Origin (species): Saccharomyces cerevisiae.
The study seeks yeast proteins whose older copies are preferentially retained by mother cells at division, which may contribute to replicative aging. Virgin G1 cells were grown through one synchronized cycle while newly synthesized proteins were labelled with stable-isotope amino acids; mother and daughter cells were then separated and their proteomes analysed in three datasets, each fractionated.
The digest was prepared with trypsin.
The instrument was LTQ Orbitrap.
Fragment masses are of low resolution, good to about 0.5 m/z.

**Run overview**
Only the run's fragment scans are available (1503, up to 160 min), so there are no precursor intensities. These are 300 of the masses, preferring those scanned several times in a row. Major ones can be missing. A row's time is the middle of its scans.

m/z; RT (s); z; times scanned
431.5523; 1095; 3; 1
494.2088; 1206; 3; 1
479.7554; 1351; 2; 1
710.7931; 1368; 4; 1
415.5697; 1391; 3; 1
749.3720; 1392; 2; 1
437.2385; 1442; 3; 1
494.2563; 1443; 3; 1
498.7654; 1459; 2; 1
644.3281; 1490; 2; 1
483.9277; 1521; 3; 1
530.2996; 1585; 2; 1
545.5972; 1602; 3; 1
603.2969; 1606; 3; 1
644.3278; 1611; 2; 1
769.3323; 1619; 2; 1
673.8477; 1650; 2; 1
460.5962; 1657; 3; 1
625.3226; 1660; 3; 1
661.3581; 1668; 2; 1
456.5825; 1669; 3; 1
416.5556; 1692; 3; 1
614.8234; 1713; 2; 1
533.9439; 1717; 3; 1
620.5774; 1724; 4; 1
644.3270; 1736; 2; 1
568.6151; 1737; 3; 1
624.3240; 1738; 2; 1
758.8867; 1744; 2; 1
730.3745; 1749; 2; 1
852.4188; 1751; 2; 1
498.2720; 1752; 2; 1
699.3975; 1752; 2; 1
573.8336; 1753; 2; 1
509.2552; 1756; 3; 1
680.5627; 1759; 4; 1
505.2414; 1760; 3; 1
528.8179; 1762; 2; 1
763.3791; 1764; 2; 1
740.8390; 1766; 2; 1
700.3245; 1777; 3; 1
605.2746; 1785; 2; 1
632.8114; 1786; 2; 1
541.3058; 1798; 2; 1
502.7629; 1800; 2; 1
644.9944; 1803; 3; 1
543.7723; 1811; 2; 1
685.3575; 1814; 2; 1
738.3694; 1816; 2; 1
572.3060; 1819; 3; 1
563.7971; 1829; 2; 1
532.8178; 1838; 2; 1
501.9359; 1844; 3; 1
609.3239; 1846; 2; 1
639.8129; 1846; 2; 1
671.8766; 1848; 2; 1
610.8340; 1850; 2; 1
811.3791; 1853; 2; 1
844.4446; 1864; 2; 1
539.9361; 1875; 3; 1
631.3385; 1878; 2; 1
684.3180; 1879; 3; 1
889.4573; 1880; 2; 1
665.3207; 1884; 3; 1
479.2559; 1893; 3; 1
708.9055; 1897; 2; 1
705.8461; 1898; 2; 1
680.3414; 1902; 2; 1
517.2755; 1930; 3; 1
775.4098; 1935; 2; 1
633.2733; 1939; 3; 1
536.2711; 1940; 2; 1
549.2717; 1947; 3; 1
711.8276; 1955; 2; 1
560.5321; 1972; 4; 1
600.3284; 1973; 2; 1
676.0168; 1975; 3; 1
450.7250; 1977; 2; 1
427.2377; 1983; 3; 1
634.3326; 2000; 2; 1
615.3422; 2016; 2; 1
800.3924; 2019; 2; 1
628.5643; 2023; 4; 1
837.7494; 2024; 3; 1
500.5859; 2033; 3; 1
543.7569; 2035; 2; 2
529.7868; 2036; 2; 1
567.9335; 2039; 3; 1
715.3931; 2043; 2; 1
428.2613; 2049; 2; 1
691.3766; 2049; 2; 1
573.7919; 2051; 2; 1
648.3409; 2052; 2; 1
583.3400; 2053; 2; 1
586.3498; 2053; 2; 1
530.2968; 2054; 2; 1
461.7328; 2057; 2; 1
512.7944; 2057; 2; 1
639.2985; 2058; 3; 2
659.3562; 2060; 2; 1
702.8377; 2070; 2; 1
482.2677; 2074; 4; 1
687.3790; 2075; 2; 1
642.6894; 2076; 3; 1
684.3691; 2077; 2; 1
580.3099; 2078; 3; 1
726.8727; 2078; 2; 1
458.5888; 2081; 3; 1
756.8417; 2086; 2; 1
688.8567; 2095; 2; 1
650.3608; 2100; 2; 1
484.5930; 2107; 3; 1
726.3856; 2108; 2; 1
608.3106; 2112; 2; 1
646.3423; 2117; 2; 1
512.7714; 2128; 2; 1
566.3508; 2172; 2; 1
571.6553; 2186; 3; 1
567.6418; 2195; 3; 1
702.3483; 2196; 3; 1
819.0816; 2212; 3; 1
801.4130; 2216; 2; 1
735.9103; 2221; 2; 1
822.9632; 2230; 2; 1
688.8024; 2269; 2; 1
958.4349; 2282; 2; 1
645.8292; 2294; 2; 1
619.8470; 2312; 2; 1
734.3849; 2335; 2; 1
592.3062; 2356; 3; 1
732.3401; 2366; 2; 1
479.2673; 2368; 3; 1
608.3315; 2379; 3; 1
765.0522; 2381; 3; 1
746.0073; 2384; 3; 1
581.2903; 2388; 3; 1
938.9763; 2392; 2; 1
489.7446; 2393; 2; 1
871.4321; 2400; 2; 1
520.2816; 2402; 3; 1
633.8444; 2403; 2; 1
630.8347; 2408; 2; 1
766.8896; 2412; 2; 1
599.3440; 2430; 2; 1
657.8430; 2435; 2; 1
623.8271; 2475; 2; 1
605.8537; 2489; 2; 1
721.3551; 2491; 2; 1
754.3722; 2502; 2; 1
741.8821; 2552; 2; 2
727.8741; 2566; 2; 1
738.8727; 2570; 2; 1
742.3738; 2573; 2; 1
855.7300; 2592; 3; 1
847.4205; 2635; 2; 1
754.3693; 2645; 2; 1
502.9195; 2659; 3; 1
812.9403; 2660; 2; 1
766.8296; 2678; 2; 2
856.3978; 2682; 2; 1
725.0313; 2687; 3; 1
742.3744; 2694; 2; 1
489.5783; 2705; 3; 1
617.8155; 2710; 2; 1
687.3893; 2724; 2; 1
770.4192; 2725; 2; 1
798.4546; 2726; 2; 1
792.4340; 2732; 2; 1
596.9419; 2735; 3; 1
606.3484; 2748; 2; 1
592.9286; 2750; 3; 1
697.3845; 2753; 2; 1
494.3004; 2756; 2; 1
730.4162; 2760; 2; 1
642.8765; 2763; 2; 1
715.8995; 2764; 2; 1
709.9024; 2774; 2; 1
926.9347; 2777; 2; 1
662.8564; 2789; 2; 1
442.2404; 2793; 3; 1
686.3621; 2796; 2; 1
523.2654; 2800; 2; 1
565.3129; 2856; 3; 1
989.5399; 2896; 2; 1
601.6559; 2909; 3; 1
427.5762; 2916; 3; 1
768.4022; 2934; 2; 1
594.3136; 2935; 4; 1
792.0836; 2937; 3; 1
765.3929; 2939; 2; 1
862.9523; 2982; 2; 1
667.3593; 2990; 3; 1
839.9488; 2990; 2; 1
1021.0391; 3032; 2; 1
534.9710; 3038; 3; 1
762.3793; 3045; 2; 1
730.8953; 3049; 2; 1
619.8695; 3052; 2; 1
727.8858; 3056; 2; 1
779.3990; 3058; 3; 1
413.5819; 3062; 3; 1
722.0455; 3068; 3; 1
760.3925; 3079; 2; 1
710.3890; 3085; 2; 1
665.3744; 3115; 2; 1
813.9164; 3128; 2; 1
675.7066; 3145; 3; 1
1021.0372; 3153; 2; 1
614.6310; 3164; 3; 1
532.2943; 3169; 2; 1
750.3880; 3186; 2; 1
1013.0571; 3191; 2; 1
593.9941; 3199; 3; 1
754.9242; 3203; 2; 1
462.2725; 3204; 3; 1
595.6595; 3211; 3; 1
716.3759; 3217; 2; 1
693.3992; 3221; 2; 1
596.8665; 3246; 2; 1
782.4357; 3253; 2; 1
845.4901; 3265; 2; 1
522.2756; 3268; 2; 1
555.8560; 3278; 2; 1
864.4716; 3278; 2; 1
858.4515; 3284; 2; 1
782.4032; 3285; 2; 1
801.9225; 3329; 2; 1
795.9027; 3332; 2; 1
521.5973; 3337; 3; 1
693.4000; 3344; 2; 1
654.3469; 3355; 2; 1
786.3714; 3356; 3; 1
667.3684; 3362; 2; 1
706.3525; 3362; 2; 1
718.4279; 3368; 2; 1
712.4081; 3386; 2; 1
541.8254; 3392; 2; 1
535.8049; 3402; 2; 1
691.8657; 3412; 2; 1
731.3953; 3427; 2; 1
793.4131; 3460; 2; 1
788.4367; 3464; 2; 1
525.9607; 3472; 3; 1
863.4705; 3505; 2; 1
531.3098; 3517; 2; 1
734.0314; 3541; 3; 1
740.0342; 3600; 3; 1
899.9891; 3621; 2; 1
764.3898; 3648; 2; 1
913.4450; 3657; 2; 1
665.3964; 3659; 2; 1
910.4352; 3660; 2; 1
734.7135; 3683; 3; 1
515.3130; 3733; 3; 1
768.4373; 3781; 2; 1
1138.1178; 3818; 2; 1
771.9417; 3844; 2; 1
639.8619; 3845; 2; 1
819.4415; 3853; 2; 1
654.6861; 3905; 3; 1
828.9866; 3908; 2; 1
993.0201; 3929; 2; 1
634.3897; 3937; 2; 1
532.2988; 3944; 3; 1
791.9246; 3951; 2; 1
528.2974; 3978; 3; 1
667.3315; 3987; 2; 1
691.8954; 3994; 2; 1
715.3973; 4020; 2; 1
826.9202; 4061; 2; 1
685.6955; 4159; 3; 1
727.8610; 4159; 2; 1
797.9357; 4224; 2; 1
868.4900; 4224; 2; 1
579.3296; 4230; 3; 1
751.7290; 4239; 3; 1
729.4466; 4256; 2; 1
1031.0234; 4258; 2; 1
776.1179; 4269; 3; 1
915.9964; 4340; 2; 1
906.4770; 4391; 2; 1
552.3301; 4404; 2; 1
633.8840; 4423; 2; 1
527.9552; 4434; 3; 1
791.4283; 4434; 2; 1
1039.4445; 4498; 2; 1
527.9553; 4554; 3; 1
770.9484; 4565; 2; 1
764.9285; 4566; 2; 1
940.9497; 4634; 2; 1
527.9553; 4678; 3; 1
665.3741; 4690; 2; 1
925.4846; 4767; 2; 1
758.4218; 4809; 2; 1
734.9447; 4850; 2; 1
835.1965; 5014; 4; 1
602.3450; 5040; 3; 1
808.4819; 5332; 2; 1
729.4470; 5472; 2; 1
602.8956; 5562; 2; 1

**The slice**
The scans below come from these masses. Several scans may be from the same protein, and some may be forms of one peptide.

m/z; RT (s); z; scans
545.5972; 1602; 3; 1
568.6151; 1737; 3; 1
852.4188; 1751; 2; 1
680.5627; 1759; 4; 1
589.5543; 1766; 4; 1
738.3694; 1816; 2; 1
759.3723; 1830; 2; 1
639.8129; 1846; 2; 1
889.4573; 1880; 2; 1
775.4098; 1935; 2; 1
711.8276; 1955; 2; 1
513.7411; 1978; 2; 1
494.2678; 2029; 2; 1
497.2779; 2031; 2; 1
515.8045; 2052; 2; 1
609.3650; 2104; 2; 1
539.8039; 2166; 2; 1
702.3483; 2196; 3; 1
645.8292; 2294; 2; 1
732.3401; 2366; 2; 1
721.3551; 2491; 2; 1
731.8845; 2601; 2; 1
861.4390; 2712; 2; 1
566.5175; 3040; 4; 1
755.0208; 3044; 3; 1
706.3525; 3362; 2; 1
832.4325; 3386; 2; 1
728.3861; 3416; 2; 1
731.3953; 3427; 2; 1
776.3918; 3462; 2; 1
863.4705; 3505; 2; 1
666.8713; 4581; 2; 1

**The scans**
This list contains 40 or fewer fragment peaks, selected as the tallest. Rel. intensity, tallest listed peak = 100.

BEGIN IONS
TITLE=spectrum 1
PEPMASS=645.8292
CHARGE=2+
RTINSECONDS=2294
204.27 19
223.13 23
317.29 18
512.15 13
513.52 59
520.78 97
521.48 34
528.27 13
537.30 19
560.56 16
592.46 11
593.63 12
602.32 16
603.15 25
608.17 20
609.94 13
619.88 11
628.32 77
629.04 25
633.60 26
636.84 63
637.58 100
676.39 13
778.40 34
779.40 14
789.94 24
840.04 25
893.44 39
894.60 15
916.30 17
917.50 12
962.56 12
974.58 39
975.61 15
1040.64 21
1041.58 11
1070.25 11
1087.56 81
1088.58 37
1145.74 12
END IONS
Best hit: SYFNEHPVIGK - 0.99
Interpreted peaks:
520.78: y9++
1087.56: b9
636.84: prec-H2O++
513.52: y5
893.44: y8
974.58: b8
1088.58: b9 iso1
778.40: b6
223.13: a2
1040.64: y9
204.27: y2
317.29: y3
602.32: y10++
975.61: b8 iso1
894.60: y8 iso1
779.40: b6 iso1
512.15: b4 or y9-H2O++
1041.58: y9 iso1

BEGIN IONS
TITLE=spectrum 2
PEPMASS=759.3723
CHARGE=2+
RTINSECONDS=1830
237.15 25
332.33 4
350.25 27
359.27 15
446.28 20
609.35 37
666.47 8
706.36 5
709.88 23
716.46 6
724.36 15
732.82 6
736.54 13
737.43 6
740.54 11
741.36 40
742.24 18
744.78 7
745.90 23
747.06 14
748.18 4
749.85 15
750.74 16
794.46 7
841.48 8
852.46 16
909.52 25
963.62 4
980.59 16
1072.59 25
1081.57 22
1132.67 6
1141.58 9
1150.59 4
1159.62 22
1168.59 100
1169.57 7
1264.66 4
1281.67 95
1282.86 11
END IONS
Best hit: VHISTQQDYSPSR - 0.99
Interpreted peaks:
1168.59: y10
1281.67: y11
609.35: y5
350.25: b3
1072.59: b9
237.15: b2
909.52: b8
709.88: y12++
1159.62: b10
1081.57: y9
446.28: y4
980.59: y8
852.46: y7
750.74: prec-H2O++
724.36: y6
359.27: y3
1282.86: y11 iso1
1141.58: b10-H2O
666.47: b6
1169.57: y10 iso1
794.46: b7
706.36: y6-H2O
1150.59: y10-H2O
332.33: b3-H2O
963.62: y8-NH3
1264.66: y11-NH3

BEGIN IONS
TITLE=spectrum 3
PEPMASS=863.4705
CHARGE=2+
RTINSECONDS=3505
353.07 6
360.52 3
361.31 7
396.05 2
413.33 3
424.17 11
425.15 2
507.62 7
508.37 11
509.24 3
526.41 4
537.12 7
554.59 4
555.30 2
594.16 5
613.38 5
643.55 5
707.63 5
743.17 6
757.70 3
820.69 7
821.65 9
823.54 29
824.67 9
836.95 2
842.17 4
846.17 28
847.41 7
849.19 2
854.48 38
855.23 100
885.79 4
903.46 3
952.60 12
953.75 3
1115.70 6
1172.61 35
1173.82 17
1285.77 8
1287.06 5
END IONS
Best hit: QLAGAIGYEPLSLTHR - 0.99
Interpreted peaks:
854.48: prec-H2O++
1172.61: y10
823.54: y7
952.60: y8
508.37: y4-H2O
424.17: b5-NH3
824.67: y7 iso1
1285.77: y11
743.17: y14++
1115.70: y9
643.55: y11++
613.38: y5
707.63: y13++
903.46: b9
953.75: y8 iso1
425.15: b5-NH3 iso1

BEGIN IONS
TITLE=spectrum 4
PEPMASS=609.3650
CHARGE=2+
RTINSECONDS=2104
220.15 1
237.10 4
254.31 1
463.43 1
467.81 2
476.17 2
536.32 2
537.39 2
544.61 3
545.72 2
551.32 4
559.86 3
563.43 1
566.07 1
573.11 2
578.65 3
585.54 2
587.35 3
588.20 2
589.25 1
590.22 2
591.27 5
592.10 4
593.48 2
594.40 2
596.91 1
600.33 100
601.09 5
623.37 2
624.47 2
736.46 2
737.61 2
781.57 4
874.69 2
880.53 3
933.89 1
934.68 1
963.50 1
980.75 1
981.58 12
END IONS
Best hit: VHTVVLSTIDK(+6) - 0.99
Interpreted peaks:
600.33: prec-H2O++
981.58: y9
551.32: y5-H2O
237.10: b2
781.57: y7
559.86: y10++
880.53: y8
536.32: b5
736.46: b7

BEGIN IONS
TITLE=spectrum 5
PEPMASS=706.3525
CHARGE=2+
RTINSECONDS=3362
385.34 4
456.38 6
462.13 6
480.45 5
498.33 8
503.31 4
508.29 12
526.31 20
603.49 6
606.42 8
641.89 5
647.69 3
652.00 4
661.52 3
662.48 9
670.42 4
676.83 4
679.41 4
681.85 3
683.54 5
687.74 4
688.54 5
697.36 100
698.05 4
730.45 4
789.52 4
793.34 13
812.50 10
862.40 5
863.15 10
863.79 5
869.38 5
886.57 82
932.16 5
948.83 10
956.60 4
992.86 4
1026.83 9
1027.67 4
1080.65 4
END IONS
Best hit: EAMGHPWFAPIR - 0.99
Interpreted peaks:
697.36: prec-H2O++
886.57: y7
526.31: b5
508.29: b5-H2O
606.42: y10++
498.33: a5
603.49: y5
456.38: y4
641.89: y11++
956.60: b8
385.34: y3
1080.65: y9
789.52: y6

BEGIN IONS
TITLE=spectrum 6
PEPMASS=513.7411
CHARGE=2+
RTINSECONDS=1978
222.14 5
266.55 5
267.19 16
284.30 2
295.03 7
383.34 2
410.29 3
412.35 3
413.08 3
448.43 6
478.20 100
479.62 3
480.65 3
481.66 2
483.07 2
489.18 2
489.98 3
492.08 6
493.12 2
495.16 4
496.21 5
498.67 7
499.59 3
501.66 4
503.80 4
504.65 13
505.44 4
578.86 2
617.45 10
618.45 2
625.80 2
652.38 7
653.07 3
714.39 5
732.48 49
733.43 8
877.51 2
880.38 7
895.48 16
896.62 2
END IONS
Best hit: MYDSFVHK - 0.99
Interpreted peaks:
732.48: y6
895.48: y7
267.19: a2
504.65: prec-H2O++
617.45: y5
733.43: y6 iso1
880.38: b7
295.03: b2
448.43: y7++
714.39: y6-H2O
410.29: b3
383.34: y3
618.45: y5 iso1
877.51: y7-H2O
896.62: y7 iso1
284.30: y2

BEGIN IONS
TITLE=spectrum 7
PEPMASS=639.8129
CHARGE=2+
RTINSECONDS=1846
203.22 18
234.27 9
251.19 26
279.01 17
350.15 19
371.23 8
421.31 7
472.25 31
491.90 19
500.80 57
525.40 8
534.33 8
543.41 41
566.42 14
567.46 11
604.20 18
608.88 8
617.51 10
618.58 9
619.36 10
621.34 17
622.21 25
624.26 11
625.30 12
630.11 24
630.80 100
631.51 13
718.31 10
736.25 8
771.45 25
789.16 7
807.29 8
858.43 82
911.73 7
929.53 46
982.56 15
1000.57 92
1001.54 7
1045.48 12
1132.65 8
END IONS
Best hit: FMAASEVATHSK - 0.99
Interpreted peaks:
630.80: prec-H2O++
1000.57: y10
858.43: y8
500.80: y10++
929.53: y9
543.41: y5
472.25: y4
251.19: a2
771.45: y7
350.15: b3
491.90: y10-H2O++
279.01: b2
982.56: y10-H2O
566.42: y11++
1045.48: b10
625.30: y6-NH3
624.26: y6-H2O
718.31: b7-H2O
234.27: y2
371.23: y3
1132.65: b11
807.29: b8
736.25: b7
1001.54: y10 iso1
421.31: b4

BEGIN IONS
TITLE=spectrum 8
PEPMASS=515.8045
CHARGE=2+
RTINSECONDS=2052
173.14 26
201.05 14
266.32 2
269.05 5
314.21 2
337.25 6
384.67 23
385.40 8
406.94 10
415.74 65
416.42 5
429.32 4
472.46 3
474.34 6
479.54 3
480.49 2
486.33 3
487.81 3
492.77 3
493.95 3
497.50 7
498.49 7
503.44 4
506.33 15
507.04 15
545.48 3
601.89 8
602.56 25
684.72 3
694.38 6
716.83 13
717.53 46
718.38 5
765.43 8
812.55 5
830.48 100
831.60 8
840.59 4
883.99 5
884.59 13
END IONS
Best hit: SIIDGAHALK(+6) - 0.99
Interpreted peaks:
830.48: y8
415.74: y8++
717.53: y7
173.14: a2
602.56: y6
507.04: prec-H2O++
201.05: b2
406.94: y8-H2O++
831.60: y8 iso1
765.43: b8
337.25: y3
694.38: b7
474.34: y4
812.55: y8-H2O
718.38: y7 iso1
429.32: b4
472.46: y9++
545.48: y5
486.33: b5
314.21: b3
266.32: y2

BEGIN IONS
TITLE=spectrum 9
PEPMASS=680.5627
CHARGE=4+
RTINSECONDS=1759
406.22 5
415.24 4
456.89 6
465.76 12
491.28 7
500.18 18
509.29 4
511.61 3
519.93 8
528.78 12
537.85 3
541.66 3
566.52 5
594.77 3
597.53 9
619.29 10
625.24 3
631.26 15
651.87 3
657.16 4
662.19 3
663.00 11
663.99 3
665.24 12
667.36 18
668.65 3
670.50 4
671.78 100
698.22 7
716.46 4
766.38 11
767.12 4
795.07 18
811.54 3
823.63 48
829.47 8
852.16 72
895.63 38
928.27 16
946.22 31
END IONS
Best hit: HETSSSSITSGGGPAASTTSTHC(cam)SGNIK - 0.90
Interpreted peaks:
852.16: y18++
823.63: y17++
895.63: y19++
946.22: y20++
500.18: y5-H2O or b10-H2O++
795.07: y16++
631.26: y20+++
465.76: b9++
766.38: y15++
597.53: y19+++
829.47: b8
698.22: b7-H2O
509.29: b10++
716.46: b7
415.24: b8++
537.85: b11++

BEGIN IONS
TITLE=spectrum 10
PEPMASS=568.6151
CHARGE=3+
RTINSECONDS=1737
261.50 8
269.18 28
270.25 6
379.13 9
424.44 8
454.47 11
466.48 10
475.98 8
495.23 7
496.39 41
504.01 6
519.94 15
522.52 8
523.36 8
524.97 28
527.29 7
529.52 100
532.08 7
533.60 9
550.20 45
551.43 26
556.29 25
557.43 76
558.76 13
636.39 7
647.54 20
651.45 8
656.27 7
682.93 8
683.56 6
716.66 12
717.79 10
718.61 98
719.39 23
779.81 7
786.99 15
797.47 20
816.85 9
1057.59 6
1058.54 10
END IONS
Best hit: MHAVAHPYGSLQGSDK(+6) - 0.85
Interpreted peaks:
529.52: y10++
718.61: y14++
269.18: b2
797.47: y8
786.99: y15++
454.47: b8++
682.93: y13++
636.39: y6-NH3
1057.59: y10

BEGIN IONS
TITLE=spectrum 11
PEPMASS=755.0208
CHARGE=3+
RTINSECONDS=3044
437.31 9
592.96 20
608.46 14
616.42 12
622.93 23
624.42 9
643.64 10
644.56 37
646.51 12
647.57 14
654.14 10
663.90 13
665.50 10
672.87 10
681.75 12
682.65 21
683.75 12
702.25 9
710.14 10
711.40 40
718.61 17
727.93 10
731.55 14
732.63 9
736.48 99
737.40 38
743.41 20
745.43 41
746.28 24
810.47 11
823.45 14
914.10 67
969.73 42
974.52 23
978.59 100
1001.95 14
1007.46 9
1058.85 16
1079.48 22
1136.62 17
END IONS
Best hit: FC(cam)EGTYHLAGPMYAGPLHNK - 0.99
Interpreted peaks:
978.59: y18++
736.48: y7
914.10: y17++
969.73: y18-H2O++
737.40: y7 iso1
1079.48: b9
592.96: y11++
1136.62: b10
1058.85: y19++ or b19++
608.46: y5
1001.95: b18++
665.50: y6
437.31: b3

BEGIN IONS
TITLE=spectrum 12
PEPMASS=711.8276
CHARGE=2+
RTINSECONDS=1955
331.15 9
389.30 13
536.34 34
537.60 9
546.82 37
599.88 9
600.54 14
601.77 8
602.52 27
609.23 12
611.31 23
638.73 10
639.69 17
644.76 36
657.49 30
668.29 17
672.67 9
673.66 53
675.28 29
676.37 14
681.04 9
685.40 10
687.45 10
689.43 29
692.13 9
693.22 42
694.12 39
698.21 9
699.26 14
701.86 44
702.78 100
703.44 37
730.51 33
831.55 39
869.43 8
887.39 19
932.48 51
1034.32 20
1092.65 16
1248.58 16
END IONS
Best hit: SNEC(cam)TTGHFTLR - 0.99
Interpreted peaks:
702.78: prec-H2O++
673.66: y5
932.48: y8
693.22: b6
831.55: y7
546.82: y9++
536.34: y4
730.51: y6
675.28: b6-H2O
602.52: y10-H2O++
611.31: y10++
1034.32: b9
887.39: b8
668.29: y11++
1092.65: y9
1248.58: b11
389.30: y3
331.15: b3
869.43: b8-H2O

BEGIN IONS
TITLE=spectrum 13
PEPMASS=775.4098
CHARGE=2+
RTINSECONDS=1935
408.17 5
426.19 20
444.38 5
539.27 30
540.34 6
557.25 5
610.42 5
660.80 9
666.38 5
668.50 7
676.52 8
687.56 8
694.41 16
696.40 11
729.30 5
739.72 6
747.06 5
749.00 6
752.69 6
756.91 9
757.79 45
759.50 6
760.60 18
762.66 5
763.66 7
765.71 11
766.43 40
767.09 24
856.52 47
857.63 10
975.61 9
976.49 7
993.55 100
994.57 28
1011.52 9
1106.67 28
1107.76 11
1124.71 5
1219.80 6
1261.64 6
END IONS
Best hit: SAATLIHSTELHNR - 0.99
Interpreted peaks:
993.55: y8
856.52: y7
766.43: prec-H2O++
539.27: y4
1106.67: y9
994.57: y8 iso1
426.19: y3 or b5-H2O
694.41: b7
696.40: y12++
1107.76: y9 iso1
857.63: y7 iso1
975.61: y8-H2O
1011.52: b10
660.80: y11++
676.52: b7-H2O
687.56: y12-H2O++
668.50: y5
1261.64: b12
1219.80: y10
540.34: y4 iso1
557.25: b6
408.17: y3-H2O
666.38: a7
610.42: y10++
444.38: b5
1124.71: b11

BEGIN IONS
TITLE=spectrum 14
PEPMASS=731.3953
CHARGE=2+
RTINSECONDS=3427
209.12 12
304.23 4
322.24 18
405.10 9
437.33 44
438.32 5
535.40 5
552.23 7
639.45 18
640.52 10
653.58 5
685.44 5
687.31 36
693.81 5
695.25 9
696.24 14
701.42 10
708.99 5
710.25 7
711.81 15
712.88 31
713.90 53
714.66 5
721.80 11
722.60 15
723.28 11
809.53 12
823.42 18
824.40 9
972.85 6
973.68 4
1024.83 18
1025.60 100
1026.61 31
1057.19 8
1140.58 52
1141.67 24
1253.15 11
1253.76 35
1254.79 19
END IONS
Best hit: AHIDPLGISFGSNK(+6) - 0.85
Interpreted peaks:
1025.60: y10
1140.58: y11
437.33: b4
1253.76: y12
1026.61: y10 iso1
1141.67: y11 iso1
1254.79: y12 iso1
322.24: b3
722.60: prec-H2O++
696.24: y13++
209.12: b2
438.32: b4 iso1
304.23: b3-H2O

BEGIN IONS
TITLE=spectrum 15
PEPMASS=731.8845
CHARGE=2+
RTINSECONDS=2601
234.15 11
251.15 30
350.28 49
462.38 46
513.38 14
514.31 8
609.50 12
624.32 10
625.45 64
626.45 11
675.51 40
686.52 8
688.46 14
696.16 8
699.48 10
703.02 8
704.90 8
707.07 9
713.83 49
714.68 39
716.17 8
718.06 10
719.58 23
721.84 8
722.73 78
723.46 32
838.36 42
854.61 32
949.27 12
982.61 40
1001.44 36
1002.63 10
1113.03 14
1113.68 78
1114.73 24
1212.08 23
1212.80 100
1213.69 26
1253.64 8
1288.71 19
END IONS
Best hit: IHVMQNDYPALR(+6) - 0.99
Interpreted peaks:
1212.80: y10
1113.68: y9
722.73: prec-H2O++
625.45: y5
350.28: b3
462.38: y4
838.36: b7
675.51: y11++
982.61: y8
1001.44: b8
854.61: y7
251.15: b2
1213.69: y10 iso1
1114.73: y9 iso1
609.50: b5
626.45: y5 iso1
1002.63: b8 iso1

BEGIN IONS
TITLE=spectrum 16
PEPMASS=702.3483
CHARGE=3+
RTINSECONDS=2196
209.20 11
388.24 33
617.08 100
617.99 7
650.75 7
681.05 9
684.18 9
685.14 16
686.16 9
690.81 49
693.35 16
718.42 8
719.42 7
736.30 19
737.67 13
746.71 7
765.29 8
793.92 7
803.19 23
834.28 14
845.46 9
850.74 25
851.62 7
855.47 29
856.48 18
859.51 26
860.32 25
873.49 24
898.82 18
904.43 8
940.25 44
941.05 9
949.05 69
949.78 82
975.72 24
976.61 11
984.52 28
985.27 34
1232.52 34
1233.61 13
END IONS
Best hit: HATEVVVHPC(cam)ATNGMLPGSK - 0.99
Interpreted peaks:
617.08: y12++
949.05: y18++
1232.52: y12
388.24: y4
855.47: b8-H2O
984.52: y19++
859.51: b16++
850.74: b16-H2O++ or b16-NH3++
975.72: y19-H2O++ or y10
873.49: b8
803.19: b15++ or y8
736.30: b7
856.48: b8-H2O iso1
898.82: y17++ or b17-H2O++
685.14: y13++
834.28: y16++
1233.61: y12 iso1
737.67: b14++
209.20: b2
845.46: a8
904.43: y9
718.42: b7-H2O
793.92: b15-H2O++
650.75: y19-H2O+++

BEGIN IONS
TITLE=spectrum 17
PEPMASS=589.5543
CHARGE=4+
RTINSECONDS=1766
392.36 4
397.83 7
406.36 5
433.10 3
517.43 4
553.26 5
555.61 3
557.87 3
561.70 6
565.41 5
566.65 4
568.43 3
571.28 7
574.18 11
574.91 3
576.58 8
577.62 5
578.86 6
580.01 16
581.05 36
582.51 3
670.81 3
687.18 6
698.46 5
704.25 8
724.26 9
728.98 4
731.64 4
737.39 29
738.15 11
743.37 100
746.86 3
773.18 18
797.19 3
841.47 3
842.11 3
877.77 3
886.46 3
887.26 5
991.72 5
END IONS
Best hit: KGGSSQEHATVDRDTTTPIQVK - 0.99
Interpreted peaks:
743.37: y21+++
737.39: y13++ or b21+++
773.18: y14++
580.01: y10++
724.26: y20+++
991.72: b19++
841.47: y15++
886.46: b17++

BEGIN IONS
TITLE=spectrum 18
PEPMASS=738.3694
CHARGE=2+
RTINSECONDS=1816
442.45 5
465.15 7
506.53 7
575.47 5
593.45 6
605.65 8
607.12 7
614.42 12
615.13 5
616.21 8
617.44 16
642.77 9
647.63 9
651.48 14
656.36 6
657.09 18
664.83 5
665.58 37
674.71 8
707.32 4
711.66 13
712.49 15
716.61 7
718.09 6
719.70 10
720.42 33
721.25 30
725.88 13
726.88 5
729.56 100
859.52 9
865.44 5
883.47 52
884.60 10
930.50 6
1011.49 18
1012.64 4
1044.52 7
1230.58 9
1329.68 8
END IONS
Best hit: FTTDKHEANWVK - 0.99
Interpreted peaks:
729.56: prec-H2O++
883.47: y7
665.58: b11++
1011.49: y8
617.44: y5
712.49: b6-H2O
614.42: y10++
884.60: y7 iso1
1230.58: b10
859.52: b7
1329.68: b11
1044.52: b9
465.15: b4
506.53: y8++
930.50: b8
593.45: b5
442.45: y7++
865.44: y7-H2O
664.83: y11++
1012.64: y8 iso1

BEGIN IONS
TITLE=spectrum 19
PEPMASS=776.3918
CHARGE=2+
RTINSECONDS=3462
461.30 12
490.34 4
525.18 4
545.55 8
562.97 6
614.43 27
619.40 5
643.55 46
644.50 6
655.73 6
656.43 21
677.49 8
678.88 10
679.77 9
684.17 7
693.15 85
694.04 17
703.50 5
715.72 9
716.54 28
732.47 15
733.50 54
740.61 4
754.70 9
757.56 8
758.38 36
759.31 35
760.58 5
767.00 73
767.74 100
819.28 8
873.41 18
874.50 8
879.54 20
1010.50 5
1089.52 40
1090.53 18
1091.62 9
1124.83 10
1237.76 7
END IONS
Best hit: QWINMYPELSHK(+6) - 0.99
Interpreted peaks:
767.74: prec-H2O++
716.54: y6
656.43: b5-NH3
879.54: y7
1124.83: y9
819.28: b6-NH3
1237.76: y10
562.97: y9++
619.40: y5
1010.50: y8
703.50: y11-H2O++
490.34: y4
525.18: b4-NH3

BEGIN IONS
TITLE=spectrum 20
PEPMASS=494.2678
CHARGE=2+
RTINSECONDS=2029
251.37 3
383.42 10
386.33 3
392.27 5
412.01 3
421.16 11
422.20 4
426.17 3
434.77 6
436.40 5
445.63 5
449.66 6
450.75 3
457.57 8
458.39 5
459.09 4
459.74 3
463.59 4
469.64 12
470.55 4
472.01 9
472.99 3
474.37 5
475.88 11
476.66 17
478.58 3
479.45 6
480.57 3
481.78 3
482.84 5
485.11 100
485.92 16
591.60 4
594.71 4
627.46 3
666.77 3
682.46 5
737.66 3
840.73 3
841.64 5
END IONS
Best hit: FGTDAVHLK - 0.98
Interpreted peaks:
485.11: prec-H2O++
421.16: b4 or y8++
383.42: y7-H2O++
479.45: y4-NH3
682.46: y6
841.64: b8
474.37: b5-H2O

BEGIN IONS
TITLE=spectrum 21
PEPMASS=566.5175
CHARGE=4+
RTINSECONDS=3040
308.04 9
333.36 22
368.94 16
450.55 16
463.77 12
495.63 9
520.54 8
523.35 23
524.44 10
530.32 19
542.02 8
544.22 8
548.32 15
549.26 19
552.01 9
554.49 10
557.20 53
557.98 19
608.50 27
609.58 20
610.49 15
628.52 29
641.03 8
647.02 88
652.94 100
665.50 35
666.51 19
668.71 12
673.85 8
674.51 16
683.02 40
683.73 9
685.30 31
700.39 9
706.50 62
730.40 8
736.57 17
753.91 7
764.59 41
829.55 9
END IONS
Same neutral mass as scan 11, in a different charge state and at about the same time. Shared peaks include that scan's y5, y6 and y7.
Best hit: FC(cam)EGTYHLAGPMYAGPLHNK - 0.99
Interpreted peaks:
652.94: y18+++
557.20: y15+++
764.59: b13++
683.02: b12++
665.50: y6
685.30: y13++
628.52: y12++
608.50: y5
333.36: y6++
666.51: y6 iso1
736.57: y7
450.55: y8++
368.94: y7++
668.71: b18+++
308.04: b2
673.85: b12-H2O++

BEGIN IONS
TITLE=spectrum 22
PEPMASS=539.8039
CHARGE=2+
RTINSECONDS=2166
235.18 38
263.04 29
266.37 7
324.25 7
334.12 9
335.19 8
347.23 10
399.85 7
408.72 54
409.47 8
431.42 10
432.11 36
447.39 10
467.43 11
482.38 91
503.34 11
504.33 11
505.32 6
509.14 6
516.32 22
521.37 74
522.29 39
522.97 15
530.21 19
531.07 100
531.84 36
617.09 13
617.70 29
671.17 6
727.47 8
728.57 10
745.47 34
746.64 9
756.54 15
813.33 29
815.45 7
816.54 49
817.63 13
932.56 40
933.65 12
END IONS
Best hit: DFAQTHILK(+6) - 0.99
Interpreted peaks:
531.07: prec-H2O++
482.38: y8++
408.72: y7++
816.54: y7
235.18: a2
745.47: y6
263.04: b2
813.33: b7
516.32: y4
817.63: y7 iso1
746.64: y6 iso1
334.12: b3
727.47: y6-H2O
266.37: y2
399.85: y7-H2O++

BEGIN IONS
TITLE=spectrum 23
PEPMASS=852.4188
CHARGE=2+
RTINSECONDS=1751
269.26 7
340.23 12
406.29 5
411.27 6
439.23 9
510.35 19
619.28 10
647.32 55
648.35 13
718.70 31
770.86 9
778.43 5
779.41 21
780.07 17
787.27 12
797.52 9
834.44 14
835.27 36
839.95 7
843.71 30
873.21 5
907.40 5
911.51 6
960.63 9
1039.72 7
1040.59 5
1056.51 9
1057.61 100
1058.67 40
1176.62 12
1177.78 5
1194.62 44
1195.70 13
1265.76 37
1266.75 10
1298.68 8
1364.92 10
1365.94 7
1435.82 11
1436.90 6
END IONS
The same neutral mass as scan 10, in a different charge state and at about the same time. The peaks in common include scan 10's b2, y8, y10, y14++ and y15++.
Best hit: MHAVAHPYGSLQGSDK(+6) - 0.99
Interpreted peaks:
1057.61: y10
647.32: b6
1194.62: y11
1058.67: y10 iso1
1265.76: y12
718.70: y14++
843.71: prec-H2O++
779.41: y8-H2O
510.35: b5
648.35: b6 iso1
1195.70: y11 iso1
787.27: y15++
1176.62: y11-H2O
340.23: b3
1435.82: y14
1266.75: y12 iso1
1364.92: y13
619.28: a6
797.52: y8
960.63: y9
439.23: b4
269.26: b2
1039.72: y10-H2O
1365.94: y13 iso1
411.27: a4
1177.78: y11-H2O iso1
907.40: b8

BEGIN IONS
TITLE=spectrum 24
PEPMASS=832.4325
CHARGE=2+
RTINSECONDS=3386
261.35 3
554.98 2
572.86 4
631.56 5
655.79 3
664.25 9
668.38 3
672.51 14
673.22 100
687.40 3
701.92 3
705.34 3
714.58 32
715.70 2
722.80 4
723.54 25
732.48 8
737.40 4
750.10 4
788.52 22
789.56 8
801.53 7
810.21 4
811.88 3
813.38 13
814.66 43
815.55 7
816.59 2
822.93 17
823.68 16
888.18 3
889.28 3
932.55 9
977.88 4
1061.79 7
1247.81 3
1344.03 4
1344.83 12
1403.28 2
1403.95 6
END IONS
Best hit: FATPWEVTTNLHNK(+6) - 0.99
Interpreted peaks:
673.22: y11++
723.54: y12++
823.68: prec-H2O++
813.38: b7-H2O
1344.83: y11
664.25: y11-H2O++
932.55: b8 or y8
1061.79: y9
631.56: y5
750.10: y13-H2O++
1247.81: y10

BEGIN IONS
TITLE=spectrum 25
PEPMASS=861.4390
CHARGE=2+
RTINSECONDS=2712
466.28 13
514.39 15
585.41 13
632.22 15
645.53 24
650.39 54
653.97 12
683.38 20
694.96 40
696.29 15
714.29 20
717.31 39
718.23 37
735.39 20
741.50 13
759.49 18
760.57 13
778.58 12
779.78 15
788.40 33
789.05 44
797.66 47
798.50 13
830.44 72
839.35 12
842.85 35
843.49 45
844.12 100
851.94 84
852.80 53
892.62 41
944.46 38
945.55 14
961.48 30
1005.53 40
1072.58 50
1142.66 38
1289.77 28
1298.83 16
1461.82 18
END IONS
Best hit: FGEVFHINKPEYNK - 0.99
Interpreted peaks:
851.94: prec-H2O++
830.44: b7
650.39: y5
1072.58: b9
892.62: y7
694.96: y11++
1005.53: y8
717.31: b6
1142.66: y9
944.46: b8
788.40: y13++ or b13++
1289.77: y10
645.53: y10++
1461.82: b12
759.49: y12++
1298.83: b11
945.55: b8 iso1
585.41: b10++
778.58: y6

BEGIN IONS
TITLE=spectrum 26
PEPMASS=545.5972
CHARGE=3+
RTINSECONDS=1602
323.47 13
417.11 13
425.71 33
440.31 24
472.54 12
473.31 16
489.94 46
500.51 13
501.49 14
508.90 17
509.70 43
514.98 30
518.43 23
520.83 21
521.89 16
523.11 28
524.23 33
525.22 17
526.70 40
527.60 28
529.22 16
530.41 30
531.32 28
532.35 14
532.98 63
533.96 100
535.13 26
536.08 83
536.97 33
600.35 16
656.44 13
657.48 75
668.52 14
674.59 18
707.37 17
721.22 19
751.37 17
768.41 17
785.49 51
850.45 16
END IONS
Best hit: VPHQQMEQGC(cam)SSLK(+6) - 0.99
Interpreted peaks:
657.48: y6
785.49: y7
489.94: b8++
425.71: b7++
440.31: y4
518.43: b9++
721.22: b6
768.41: y13++ or y7-NH3
600.35: y5
850.45: b7

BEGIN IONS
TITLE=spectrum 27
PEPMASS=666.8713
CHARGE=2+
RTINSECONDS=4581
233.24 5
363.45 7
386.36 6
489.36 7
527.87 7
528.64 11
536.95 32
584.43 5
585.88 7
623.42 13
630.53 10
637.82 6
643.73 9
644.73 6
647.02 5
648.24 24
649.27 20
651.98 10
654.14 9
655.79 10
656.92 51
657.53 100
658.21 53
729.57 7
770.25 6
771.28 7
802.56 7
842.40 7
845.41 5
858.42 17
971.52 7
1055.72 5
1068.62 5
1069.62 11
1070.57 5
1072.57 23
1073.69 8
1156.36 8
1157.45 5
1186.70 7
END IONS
Best hit: FITLENFLAHK - 0.99
Interpreted peaks:
657.53: prec-H2O++
536.95: y9++
1072.57: y9
858.42: y7
1073.69: y9 iso1
527.87: y9-H2O++
1186.70: b10
729.57: y6
971.52: y8
584.43: y10-H2O++
233.24: a2

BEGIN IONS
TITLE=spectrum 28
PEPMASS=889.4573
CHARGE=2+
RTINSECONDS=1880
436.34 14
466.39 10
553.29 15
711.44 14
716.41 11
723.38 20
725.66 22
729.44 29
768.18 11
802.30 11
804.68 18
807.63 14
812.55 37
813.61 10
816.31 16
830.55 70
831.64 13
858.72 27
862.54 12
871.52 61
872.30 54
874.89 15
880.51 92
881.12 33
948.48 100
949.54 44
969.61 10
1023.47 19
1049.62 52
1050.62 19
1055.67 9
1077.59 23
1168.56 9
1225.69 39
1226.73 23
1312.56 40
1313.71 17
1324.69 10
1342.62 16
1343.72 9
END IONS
Best hit: IGGTHSGLTPQSSISSDK(+6) - 0.90
Interpreted peaks:
880.51: prec-H2O++
1049.62: b11
1312.56: y13
1225.69: y12
729.44: y7
1226.73: y12 iso1
725.66: y14++
723.38: b8
1050.62: b11 iso1
804.68: y16++
1313.71: y13 iso1
553.29: b6
711.44: y7-H2O
716.41: y14-H2O++
466.39: b5
1168.56: y11
1055.67: y10

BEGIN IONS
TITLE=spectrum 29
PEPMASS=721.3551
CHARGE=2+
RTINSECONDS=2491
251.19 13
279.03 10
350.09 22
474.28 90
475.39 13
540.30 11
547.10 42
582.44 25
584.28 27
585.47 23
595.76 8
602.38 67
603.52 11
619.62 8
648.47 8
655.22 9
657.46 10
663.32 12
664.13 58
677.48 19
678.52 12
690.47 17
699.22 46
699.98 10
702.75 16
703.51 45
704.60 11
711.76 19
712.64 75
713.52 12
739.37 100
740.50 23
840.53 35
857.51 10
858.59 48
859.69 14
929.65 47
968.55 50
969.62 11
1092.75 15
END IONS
Best hit: DYAYALHQPMAR(+6) - 0.99
Interpreted peaks:
712.64: prec-H2O++
664.13: y11++
858.59: y7
929.65: y8
547.10: y9++
584.28: b5
582.44: y10++
350.09: b3
1092.75: y9
859.69: y7 iso1
251.19: a2
279.03: b2

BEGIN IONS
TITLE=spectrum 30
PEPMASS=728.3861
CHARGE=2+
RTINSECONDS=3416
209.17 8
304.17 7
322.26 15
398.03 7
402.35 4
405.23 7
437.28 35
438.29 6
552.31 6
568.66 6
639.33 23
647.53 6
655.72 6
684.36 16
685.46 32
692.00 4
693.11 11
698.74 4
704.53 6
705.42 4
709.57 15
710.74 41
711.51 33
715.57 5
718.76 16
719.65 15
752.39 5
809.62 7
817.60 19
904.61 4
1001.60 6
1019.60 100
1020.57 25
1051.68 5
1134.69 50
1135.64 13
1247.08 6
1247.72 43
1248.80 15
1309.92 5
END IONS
Against scan 14, this peptide measures about 6.02 Da lighter. The peaks in common include that scan's b2, b3 and b4. Shifted by that mass, divided by the ion's charge: that scan's y10 to 1019.60, y11 to 1134.69, y12 to 1247.72, y13++ to 693.11.
Best hit: AHIDPLGISFGSNK - 0.99
Interpreted peaks:
1019.60: y10
1134.69: y11
1247.72: y12
437.28: b4
1020.57: y10 iso1
639.33: y6
817.60: b8
1248.80: y12 iso1
322.26: b3
1135.64: y11 iso1
693.11: y13++
209.17: b2
809.62: y8
405.23: y4
304.17: b3-H2O
1001.60: y10-H2O
647.53: b6
704.53: b7
552.31: y5
438.29: b4 iso1
1051.68: b10
752.39: y7

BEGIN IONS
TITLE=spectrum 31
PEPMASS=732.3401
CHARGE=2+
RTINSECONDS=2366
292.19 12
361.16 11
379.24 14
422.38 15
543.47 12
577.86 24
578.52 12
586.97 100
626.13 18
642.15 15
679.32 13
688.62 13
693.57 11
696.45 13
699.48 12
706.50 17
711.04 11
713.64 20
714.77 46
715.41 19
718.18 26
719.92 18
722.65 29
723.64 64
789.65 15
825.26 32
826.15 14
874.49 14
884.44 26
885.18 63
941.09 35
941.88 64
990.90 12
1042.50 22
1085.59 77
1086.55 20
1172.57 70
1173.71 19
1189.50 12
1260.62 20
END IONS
Best hit: YQSPNHWEFAGK - 0.99
Interpreted peaks:
586.97: y10++
1085.59: y9
1172.57: y10
723.64: prec-H2O++
577.86: y10-H2O++
1042.50: b8
1260.62: b10
1086.55: y9 iso1
1173.71: y10 iso1
422.38: y4
874.49: y7
379.24: b3
292.19: b2
1189.50: b9
543.47: y9++
361.16: b3-H2O

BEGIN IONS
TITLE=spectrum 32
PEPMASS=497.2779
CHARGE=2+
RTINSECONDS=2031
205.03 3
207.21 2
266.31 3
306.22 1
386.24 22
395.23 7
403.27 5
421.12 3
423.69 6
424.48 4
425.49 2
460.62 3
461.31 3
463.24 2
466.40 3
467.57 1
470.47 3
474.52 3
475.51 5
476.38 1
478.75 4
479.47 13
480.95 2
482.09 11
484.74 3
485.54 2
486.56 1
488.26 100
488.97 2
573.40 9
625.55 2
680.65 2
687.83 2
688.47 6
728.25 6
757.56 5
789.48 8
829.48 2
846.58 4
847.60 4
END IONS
Best hit: FGTDAVHLK(+6) - 0.99
Interpreted peaks:
488.26: prec-H2O++
386.24: y3-NH3 or y7-H2O++
573.40: y5
789.48: y7
395.23: y7++
688.47: y6
728.25: b7
846.58: y8
421.12: b4
266.31: y2
205.03: b2

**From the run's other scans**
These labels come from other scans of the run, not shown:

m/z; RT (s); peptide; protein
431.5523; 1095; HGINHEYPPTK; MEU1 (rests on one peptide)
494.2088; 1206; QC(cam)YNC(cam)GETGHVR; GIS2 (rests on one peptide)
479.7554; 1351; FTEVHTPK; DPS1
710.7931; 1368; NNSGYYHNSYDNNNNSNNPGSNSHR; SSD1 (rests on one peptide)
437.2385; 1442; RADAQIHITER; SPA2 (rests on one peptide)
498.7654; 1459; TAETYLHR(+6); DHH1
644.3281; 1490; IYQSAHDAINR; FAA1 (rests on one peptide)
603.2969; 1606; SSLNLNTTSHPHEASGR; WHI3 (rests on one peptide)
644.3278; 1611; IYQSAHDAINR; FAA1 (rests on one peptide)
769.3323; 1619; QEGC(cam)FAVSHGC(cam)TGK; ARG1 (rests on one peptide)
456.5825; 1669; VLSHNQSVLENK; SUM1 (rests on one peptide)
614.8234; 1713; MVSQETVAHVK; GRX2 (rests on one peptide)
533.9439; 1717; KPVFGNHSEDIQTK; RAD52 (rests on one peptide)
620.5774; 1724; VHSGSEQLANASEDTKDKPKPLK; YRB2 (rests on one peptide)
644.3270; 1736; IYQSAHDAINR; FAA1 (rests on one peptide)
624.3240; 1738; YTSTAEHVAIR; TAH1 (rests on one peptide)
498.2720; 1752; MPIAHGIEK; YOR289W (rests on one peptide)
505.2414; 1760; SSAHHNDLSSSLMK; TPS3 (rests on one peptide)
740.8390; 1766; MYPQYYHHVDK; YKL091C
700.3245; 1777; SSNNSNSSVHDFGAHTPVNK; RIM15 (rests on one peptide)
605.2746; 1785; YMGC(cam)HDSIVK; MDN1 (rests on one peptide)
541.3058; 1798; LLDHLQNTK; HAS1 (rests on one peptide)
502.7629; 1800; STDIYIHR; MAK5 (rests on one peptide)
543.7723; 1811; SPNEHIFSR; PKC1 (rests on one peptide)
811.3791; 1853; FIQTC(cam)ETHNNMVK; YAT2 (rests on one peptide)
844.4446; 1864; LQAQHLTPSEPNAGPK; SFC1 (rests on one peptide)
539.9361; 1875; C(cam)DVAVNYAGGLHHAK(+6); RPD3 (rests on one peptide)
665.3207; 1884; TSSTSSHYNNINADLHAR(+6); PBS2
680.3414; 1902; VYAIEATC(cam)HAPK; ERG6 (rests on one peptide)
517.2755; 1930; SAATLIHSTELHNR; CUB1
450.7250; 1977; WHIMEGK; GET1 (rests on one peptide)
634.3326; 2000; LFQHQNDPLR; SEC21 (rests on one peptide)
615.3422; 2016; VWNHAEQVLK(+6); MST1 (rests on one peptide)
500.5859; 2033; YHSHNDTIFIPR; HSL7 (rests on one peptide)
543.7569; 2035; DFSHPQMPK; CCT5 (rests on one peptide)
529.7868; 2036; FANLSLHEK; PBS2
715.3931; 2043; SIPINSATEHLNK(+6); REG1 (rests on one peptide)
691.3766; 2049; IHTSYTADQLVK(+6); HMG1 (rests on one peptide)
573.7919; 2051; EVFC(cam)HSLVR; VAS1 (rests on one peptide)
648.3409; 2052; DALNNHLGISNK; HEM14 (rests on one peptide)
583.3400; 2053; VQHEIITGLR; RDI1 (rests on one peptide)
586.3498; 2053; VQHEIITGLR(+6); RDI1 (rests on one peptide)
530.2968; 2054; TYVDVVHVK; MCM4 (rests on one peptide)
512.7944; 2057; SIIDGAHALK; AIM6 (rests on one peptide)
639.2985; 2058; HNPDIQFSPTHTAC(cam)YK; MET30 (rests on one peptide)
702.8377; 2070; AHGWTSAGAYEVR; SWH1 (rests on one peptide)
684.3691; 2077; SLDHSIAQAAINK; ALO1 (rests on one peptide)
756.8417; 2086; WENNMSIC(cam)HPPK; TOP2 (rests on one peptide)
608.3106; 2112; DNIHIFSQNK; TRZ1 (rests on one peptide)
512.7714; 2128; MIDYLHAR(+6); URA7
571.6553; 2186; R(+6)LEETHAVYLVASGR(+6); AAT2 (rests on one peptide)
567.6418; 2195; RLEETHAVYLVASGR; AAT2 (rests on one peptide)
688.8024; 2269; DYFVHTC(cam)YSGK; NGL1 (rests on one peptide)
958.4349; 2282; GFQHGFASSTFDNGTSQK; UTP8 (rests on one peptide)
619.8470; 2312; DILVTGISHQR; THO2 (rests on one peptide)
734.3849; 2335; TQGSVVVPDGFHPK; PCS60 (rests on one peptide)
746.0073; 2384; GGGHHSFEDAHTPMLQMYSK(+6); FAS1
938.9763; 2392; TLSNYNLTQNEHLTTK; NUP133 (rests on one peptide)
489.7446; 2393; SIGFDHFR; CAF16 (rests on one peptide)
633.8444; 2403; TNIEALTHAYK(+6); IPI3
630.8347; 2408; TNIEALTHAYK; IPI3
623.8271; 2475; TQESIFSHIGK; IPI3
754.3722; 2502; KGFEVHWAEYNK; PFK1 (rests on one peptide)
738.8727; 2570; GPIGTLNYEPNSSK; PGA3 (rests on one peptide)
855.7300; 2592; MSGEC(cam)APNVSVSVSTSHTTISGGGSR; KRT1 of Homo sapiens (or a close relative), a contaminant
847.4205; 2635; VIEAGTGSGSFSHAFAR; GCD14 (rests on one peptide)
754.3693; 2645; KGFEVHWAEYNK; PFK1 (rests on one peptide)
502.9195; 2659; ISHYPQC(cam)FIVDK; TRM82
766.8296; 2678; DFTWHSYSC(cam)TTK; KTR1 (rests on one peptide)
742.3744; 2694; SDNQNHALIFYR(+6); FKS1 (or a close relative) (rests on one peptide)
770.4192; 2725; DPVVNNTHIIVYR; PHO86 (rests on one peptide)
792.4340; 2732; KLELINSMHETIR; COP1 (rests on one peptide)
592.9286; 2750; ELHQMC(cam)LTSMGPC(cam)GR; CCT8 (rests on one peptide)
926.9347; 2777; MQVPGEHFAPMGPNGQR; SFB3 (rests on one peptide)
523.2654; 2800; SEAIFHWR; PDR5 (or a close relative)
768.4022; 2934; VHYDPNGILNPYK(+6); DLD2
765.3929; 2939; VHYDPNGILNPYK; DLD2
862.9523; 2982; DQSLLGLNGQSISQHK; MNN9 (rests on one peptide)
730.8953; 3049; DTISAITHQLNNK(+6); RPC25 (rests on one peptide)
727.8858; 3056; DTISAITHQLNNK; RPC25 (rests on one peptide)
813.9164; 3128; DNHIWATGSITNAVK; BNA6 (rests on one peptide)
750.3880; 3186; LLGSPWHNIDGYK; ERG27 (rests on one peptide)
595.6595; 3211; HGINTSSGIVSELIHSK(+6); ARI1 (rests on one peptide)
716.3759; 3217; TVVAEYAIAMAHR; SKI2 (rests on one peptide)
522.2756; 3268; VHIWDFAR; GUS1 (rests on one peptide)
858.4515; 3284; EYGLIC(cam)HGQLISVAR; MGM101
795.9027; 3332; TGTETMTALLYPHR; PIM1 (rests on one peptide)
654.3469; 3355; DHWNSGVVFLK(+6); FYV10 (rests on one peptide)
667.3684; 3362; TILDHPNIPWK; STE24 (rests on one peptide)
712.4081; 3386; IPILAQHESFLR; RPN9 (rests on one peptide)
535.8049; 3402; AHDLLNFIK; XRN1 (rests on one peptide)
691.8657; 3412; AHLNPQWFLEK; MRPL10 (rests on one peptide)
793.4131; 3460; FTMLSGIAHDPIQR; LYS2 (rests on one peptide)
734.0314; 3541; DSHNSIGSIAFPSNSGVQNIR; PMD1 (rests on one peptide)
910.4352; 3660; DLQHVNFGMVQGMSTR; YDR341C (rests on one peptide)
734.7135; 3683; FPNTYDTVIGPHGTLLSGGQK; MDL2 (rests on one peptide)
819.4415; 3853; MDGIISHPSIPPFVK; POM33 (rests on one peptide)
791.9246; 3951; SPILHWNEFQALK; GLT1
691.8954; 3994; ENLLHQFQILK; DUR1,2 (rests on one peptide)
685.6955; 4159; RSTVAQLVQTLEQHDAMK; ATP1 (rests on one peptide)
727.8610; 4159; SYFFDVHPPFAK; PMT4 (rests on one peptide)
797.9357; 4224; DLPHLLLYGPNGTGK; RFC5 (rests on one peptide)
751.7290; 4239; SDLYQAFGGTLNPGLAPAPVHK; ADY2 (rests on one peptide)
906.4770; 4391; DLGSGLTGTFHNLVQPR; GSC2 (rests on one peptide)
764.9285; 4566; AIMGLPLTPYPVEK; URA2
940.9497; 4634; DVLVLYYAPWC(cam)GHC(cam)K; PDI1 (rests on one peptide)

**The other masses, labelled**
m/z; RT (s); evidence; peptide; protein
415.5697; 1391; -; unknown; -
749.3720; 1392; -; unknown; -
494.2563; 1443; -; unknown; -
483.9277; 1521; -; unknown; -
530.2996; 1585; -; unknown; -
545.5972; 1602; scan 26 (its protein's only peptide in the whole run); VPHQQMEQGC(cam)SSLK(+6); PEX19 (rests on one peptide)
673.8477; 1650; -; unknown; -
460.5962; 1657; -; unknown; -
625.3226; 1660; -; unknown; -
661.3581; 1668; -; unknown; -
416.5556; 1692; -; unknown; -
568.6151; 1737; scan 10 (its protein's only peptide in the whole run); MHAVAHPYGSLQGSDK(+6); ERG8 (rests on one peptide)
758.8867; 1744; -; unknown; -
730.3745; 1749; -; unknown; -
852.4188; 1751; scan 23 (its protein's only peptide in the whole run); MHAVAHPYGSLQGSDK(+6); ERG8 (rests on one peptide)
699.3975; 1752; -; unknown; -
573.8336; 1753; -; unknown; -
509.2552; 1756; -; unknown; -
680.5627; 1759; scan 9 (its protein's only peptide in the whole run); HETSSSSITSGGGPAASTTSTHC(cam)SGNIK; SOG2 (rests on one peptide)
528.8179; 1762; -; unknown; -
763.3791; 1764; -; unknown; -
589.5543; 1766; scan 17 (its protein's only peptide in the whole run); KGGSSQEHATVDRDTTTPIQVK; PIB2 (rests on one peptide)
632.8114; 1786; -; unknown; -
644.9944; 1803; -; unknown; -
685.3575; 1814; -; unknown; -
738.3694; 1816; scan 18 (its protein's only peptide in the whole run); FTTDKHEANWVK; LSG1 (rests on one peptide)
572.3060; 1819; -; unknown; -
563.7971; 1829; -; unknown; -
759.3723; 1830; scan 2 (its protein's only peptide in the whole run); VHISTQQDYSPSR; SPC105 (rests on one peptide)
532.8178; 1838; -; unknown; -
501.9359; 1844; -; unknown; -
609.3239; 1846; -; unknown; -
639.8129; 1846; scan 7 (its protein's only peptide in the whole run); FMAASEVATHSK; PRP8 (rests on one peptide)
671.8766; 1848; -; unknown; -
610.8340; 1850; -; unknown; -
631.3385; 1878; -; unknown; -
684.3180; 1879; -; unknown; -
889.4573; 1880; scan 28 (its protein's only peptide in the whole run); IGGTHSGLTPQSSISSDK(+6); YMR196W (rests on one peptide)
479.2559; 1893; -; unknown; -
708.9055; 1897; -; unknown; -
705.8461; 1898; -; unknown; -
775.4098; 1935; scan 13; SAATLIHSTELHNR; CUB1
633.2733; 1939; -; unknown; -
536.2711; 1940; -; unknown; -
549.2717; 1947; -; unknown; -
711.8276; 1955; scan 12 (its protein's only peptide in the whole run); SNEC(cam)TTGHFTLR; GLO4 (rests on one peptide)
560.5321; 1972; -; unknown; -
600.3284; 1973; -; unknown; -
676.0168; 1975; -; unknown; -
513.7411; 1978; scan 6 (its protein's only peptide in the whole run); MYDSFVHK; YAK1 (rests on one peptide)
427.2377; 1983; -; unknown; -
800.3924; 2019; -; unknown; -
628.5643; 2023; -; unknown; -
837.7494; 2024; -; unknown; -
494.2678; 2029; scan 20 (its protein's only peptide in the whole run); FGTDAVHLK; EFM1 (rests on one peptide)
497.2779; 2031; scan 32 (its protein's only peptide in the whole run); FGTDAVHLK(+6); EFM1 (rests on one peptide)
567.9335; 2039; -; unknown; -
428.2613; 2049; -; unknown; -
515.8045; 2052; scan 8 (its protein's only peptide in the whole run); SIIDGAHALK(+6); AIM6 (rests on one peptide)
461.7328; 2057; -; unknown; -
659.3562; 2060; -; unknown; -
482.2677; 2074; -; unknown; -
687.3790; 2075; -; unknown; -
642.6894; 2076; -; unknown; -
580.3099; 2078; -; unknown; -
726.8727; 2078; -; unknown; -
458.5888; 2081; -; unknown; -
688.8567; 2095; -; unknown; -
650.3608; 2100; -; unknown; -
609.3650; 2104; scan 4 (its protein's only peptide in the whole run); VHTVVLSTIDK(+6); TFB1 (rests on one peptide)
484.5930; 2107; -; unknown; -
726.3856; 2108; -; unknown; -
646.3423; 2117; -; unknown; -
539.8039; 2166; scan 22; DFAQTHILK(+6); ARX1
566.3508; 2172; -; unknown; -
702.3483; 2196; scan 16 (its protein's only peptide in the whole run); HATEVVVHPC(cam)ATNGMLPGSK; YMR31 (rests on one peptide)
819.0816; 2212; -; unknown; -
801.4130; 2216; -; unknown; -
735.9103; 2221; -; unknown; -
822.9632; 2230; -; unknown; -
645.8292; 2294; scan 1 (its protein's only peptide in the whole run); SYFNEHPVIGK; TFC1 (rests on one peptide)
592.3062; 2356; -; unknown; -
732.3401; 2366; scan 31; YQSPNHWEFAGK; TRM82
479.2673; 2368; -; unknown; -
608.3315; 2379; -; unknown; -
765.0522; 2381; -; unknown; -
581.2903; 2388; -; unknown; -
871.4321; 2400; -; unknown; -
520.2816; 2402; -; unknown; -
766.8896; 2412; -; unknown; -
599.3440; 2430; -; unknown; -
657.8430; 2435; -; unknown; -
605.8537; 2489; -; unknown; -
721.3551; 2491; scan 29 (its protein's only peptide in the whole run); DYAYALHQPMAR(+6); VAC14 (rests on one peptide)
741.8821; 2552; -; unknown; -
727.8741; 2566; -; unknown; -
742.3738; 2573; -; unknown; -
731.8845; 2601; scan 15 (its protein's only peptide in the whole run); IHVMQNDYPALR(+6); POF1 (rests on one peptide)
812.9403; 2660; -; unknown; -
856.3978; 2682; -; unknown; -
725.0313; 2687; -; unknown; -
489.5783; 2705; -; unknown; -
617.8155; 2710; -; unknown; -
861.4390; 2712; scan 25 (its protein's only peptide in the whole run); FGEVFHINKPEYNK; PLP2 (rests on one peptide)
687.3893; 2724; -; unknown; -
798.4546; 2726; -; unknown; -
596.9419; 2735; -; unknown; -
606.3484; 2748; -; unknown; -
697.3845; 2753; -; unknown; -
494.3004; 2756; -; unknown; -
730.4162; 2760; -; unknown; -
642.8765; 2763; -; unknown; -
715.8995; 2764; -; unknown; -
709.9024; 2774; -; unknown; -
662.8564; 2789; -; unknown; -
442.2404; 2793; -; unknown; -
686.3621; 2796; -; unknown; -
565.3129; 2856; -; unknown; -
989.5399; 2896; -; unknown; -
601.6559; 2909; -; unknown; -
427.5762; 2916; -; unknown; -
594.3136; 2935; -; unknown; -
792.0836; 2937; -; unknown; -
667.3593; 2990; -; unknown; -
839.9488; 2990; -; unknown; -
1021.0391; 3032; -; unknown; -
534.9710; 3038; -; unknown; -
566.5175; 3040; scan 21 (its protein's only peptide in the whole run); FC(cam)EGTYHLAGPMYAGPLHNK; TRM1 (rests on one peptide)
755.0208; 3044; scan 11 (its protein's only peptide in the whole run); FC(cam)EGTYHLAGPMYAGPLHNK; TRM1 (rests on one peptide)
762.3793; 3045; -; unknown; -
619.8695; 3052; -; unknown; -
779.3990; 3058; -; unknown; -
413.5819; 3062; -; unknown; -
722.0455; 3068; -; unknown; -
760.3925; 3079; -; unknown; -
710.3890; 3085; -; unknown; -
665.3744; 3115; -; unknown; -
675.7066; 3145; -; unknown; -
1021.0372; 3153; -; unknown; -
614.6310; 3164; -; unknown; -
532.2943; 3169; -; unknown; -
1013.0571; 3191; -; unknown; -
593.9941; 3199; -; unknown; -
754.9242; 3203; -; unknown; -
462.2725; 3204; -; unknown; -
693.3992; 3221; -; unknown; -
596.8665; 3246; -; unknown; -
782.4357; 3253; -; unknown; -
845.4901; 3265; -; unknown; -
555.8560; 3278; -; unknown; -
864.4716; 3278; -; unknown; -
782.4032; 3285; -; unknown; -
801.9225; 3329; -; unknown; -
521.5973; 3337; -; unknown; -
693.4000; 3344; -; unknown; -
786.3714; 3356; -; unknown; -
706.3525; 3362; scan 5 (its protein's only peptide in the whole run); EAMGHPWFAPIR; CKA1 (rests on one peptide)
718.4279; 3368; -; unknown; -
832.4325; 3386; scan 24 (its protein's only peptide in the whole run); FATPWEVTTNLHNK(+6); PSP1 (rests on one peptide)
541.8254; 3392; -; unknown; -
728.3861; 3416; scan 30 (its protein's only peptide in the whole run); AHIDPLGISFGSNK; KGD1 (rests on one peptide)
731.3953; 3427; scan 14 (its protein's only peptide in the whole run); AHIDPLGISFGSNK(+6); KGD1 (rests on one peptide)
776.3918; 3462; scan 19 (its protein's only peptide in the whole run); QWINMYPELSHK(+6); HEM12 (rests on one peptide)
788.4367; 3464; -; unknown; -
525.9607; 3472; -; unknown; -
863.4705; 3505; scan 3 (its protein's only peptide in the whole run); QLAGAIGYEPLSLTHR; DIS3 (rests on one peptide)
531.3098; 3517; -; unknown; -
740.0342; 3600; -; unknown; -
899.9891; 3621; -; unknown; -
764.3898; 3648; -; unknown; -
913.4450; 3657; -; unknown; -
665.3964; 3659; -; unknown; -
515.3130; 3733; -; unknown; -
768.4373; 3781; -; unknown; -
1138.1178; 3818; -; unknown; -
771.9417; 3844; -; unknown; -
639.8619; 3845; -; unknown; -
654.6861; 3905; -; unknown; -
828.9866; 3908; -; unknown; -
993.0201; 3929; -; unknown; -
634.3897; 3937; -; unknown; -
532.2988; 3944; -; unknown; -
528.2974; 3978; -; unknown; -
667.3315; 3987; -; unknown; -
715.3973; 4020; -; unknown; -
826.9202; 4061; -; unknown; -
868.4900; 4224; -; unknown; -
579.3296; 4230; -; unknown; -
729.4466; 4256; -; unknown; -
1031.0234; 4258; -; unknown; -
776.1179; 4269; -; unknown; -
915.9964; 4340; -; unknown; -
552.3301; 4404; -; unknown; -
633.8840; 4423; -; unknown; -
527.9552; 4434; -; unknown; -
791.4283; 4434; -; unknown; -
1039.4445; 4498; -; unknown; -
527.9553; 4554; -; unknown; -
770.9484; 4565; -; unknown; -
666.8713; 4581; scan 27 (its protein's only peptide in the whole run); FITLENFLAHK; UTP22 (rests on one peptide)
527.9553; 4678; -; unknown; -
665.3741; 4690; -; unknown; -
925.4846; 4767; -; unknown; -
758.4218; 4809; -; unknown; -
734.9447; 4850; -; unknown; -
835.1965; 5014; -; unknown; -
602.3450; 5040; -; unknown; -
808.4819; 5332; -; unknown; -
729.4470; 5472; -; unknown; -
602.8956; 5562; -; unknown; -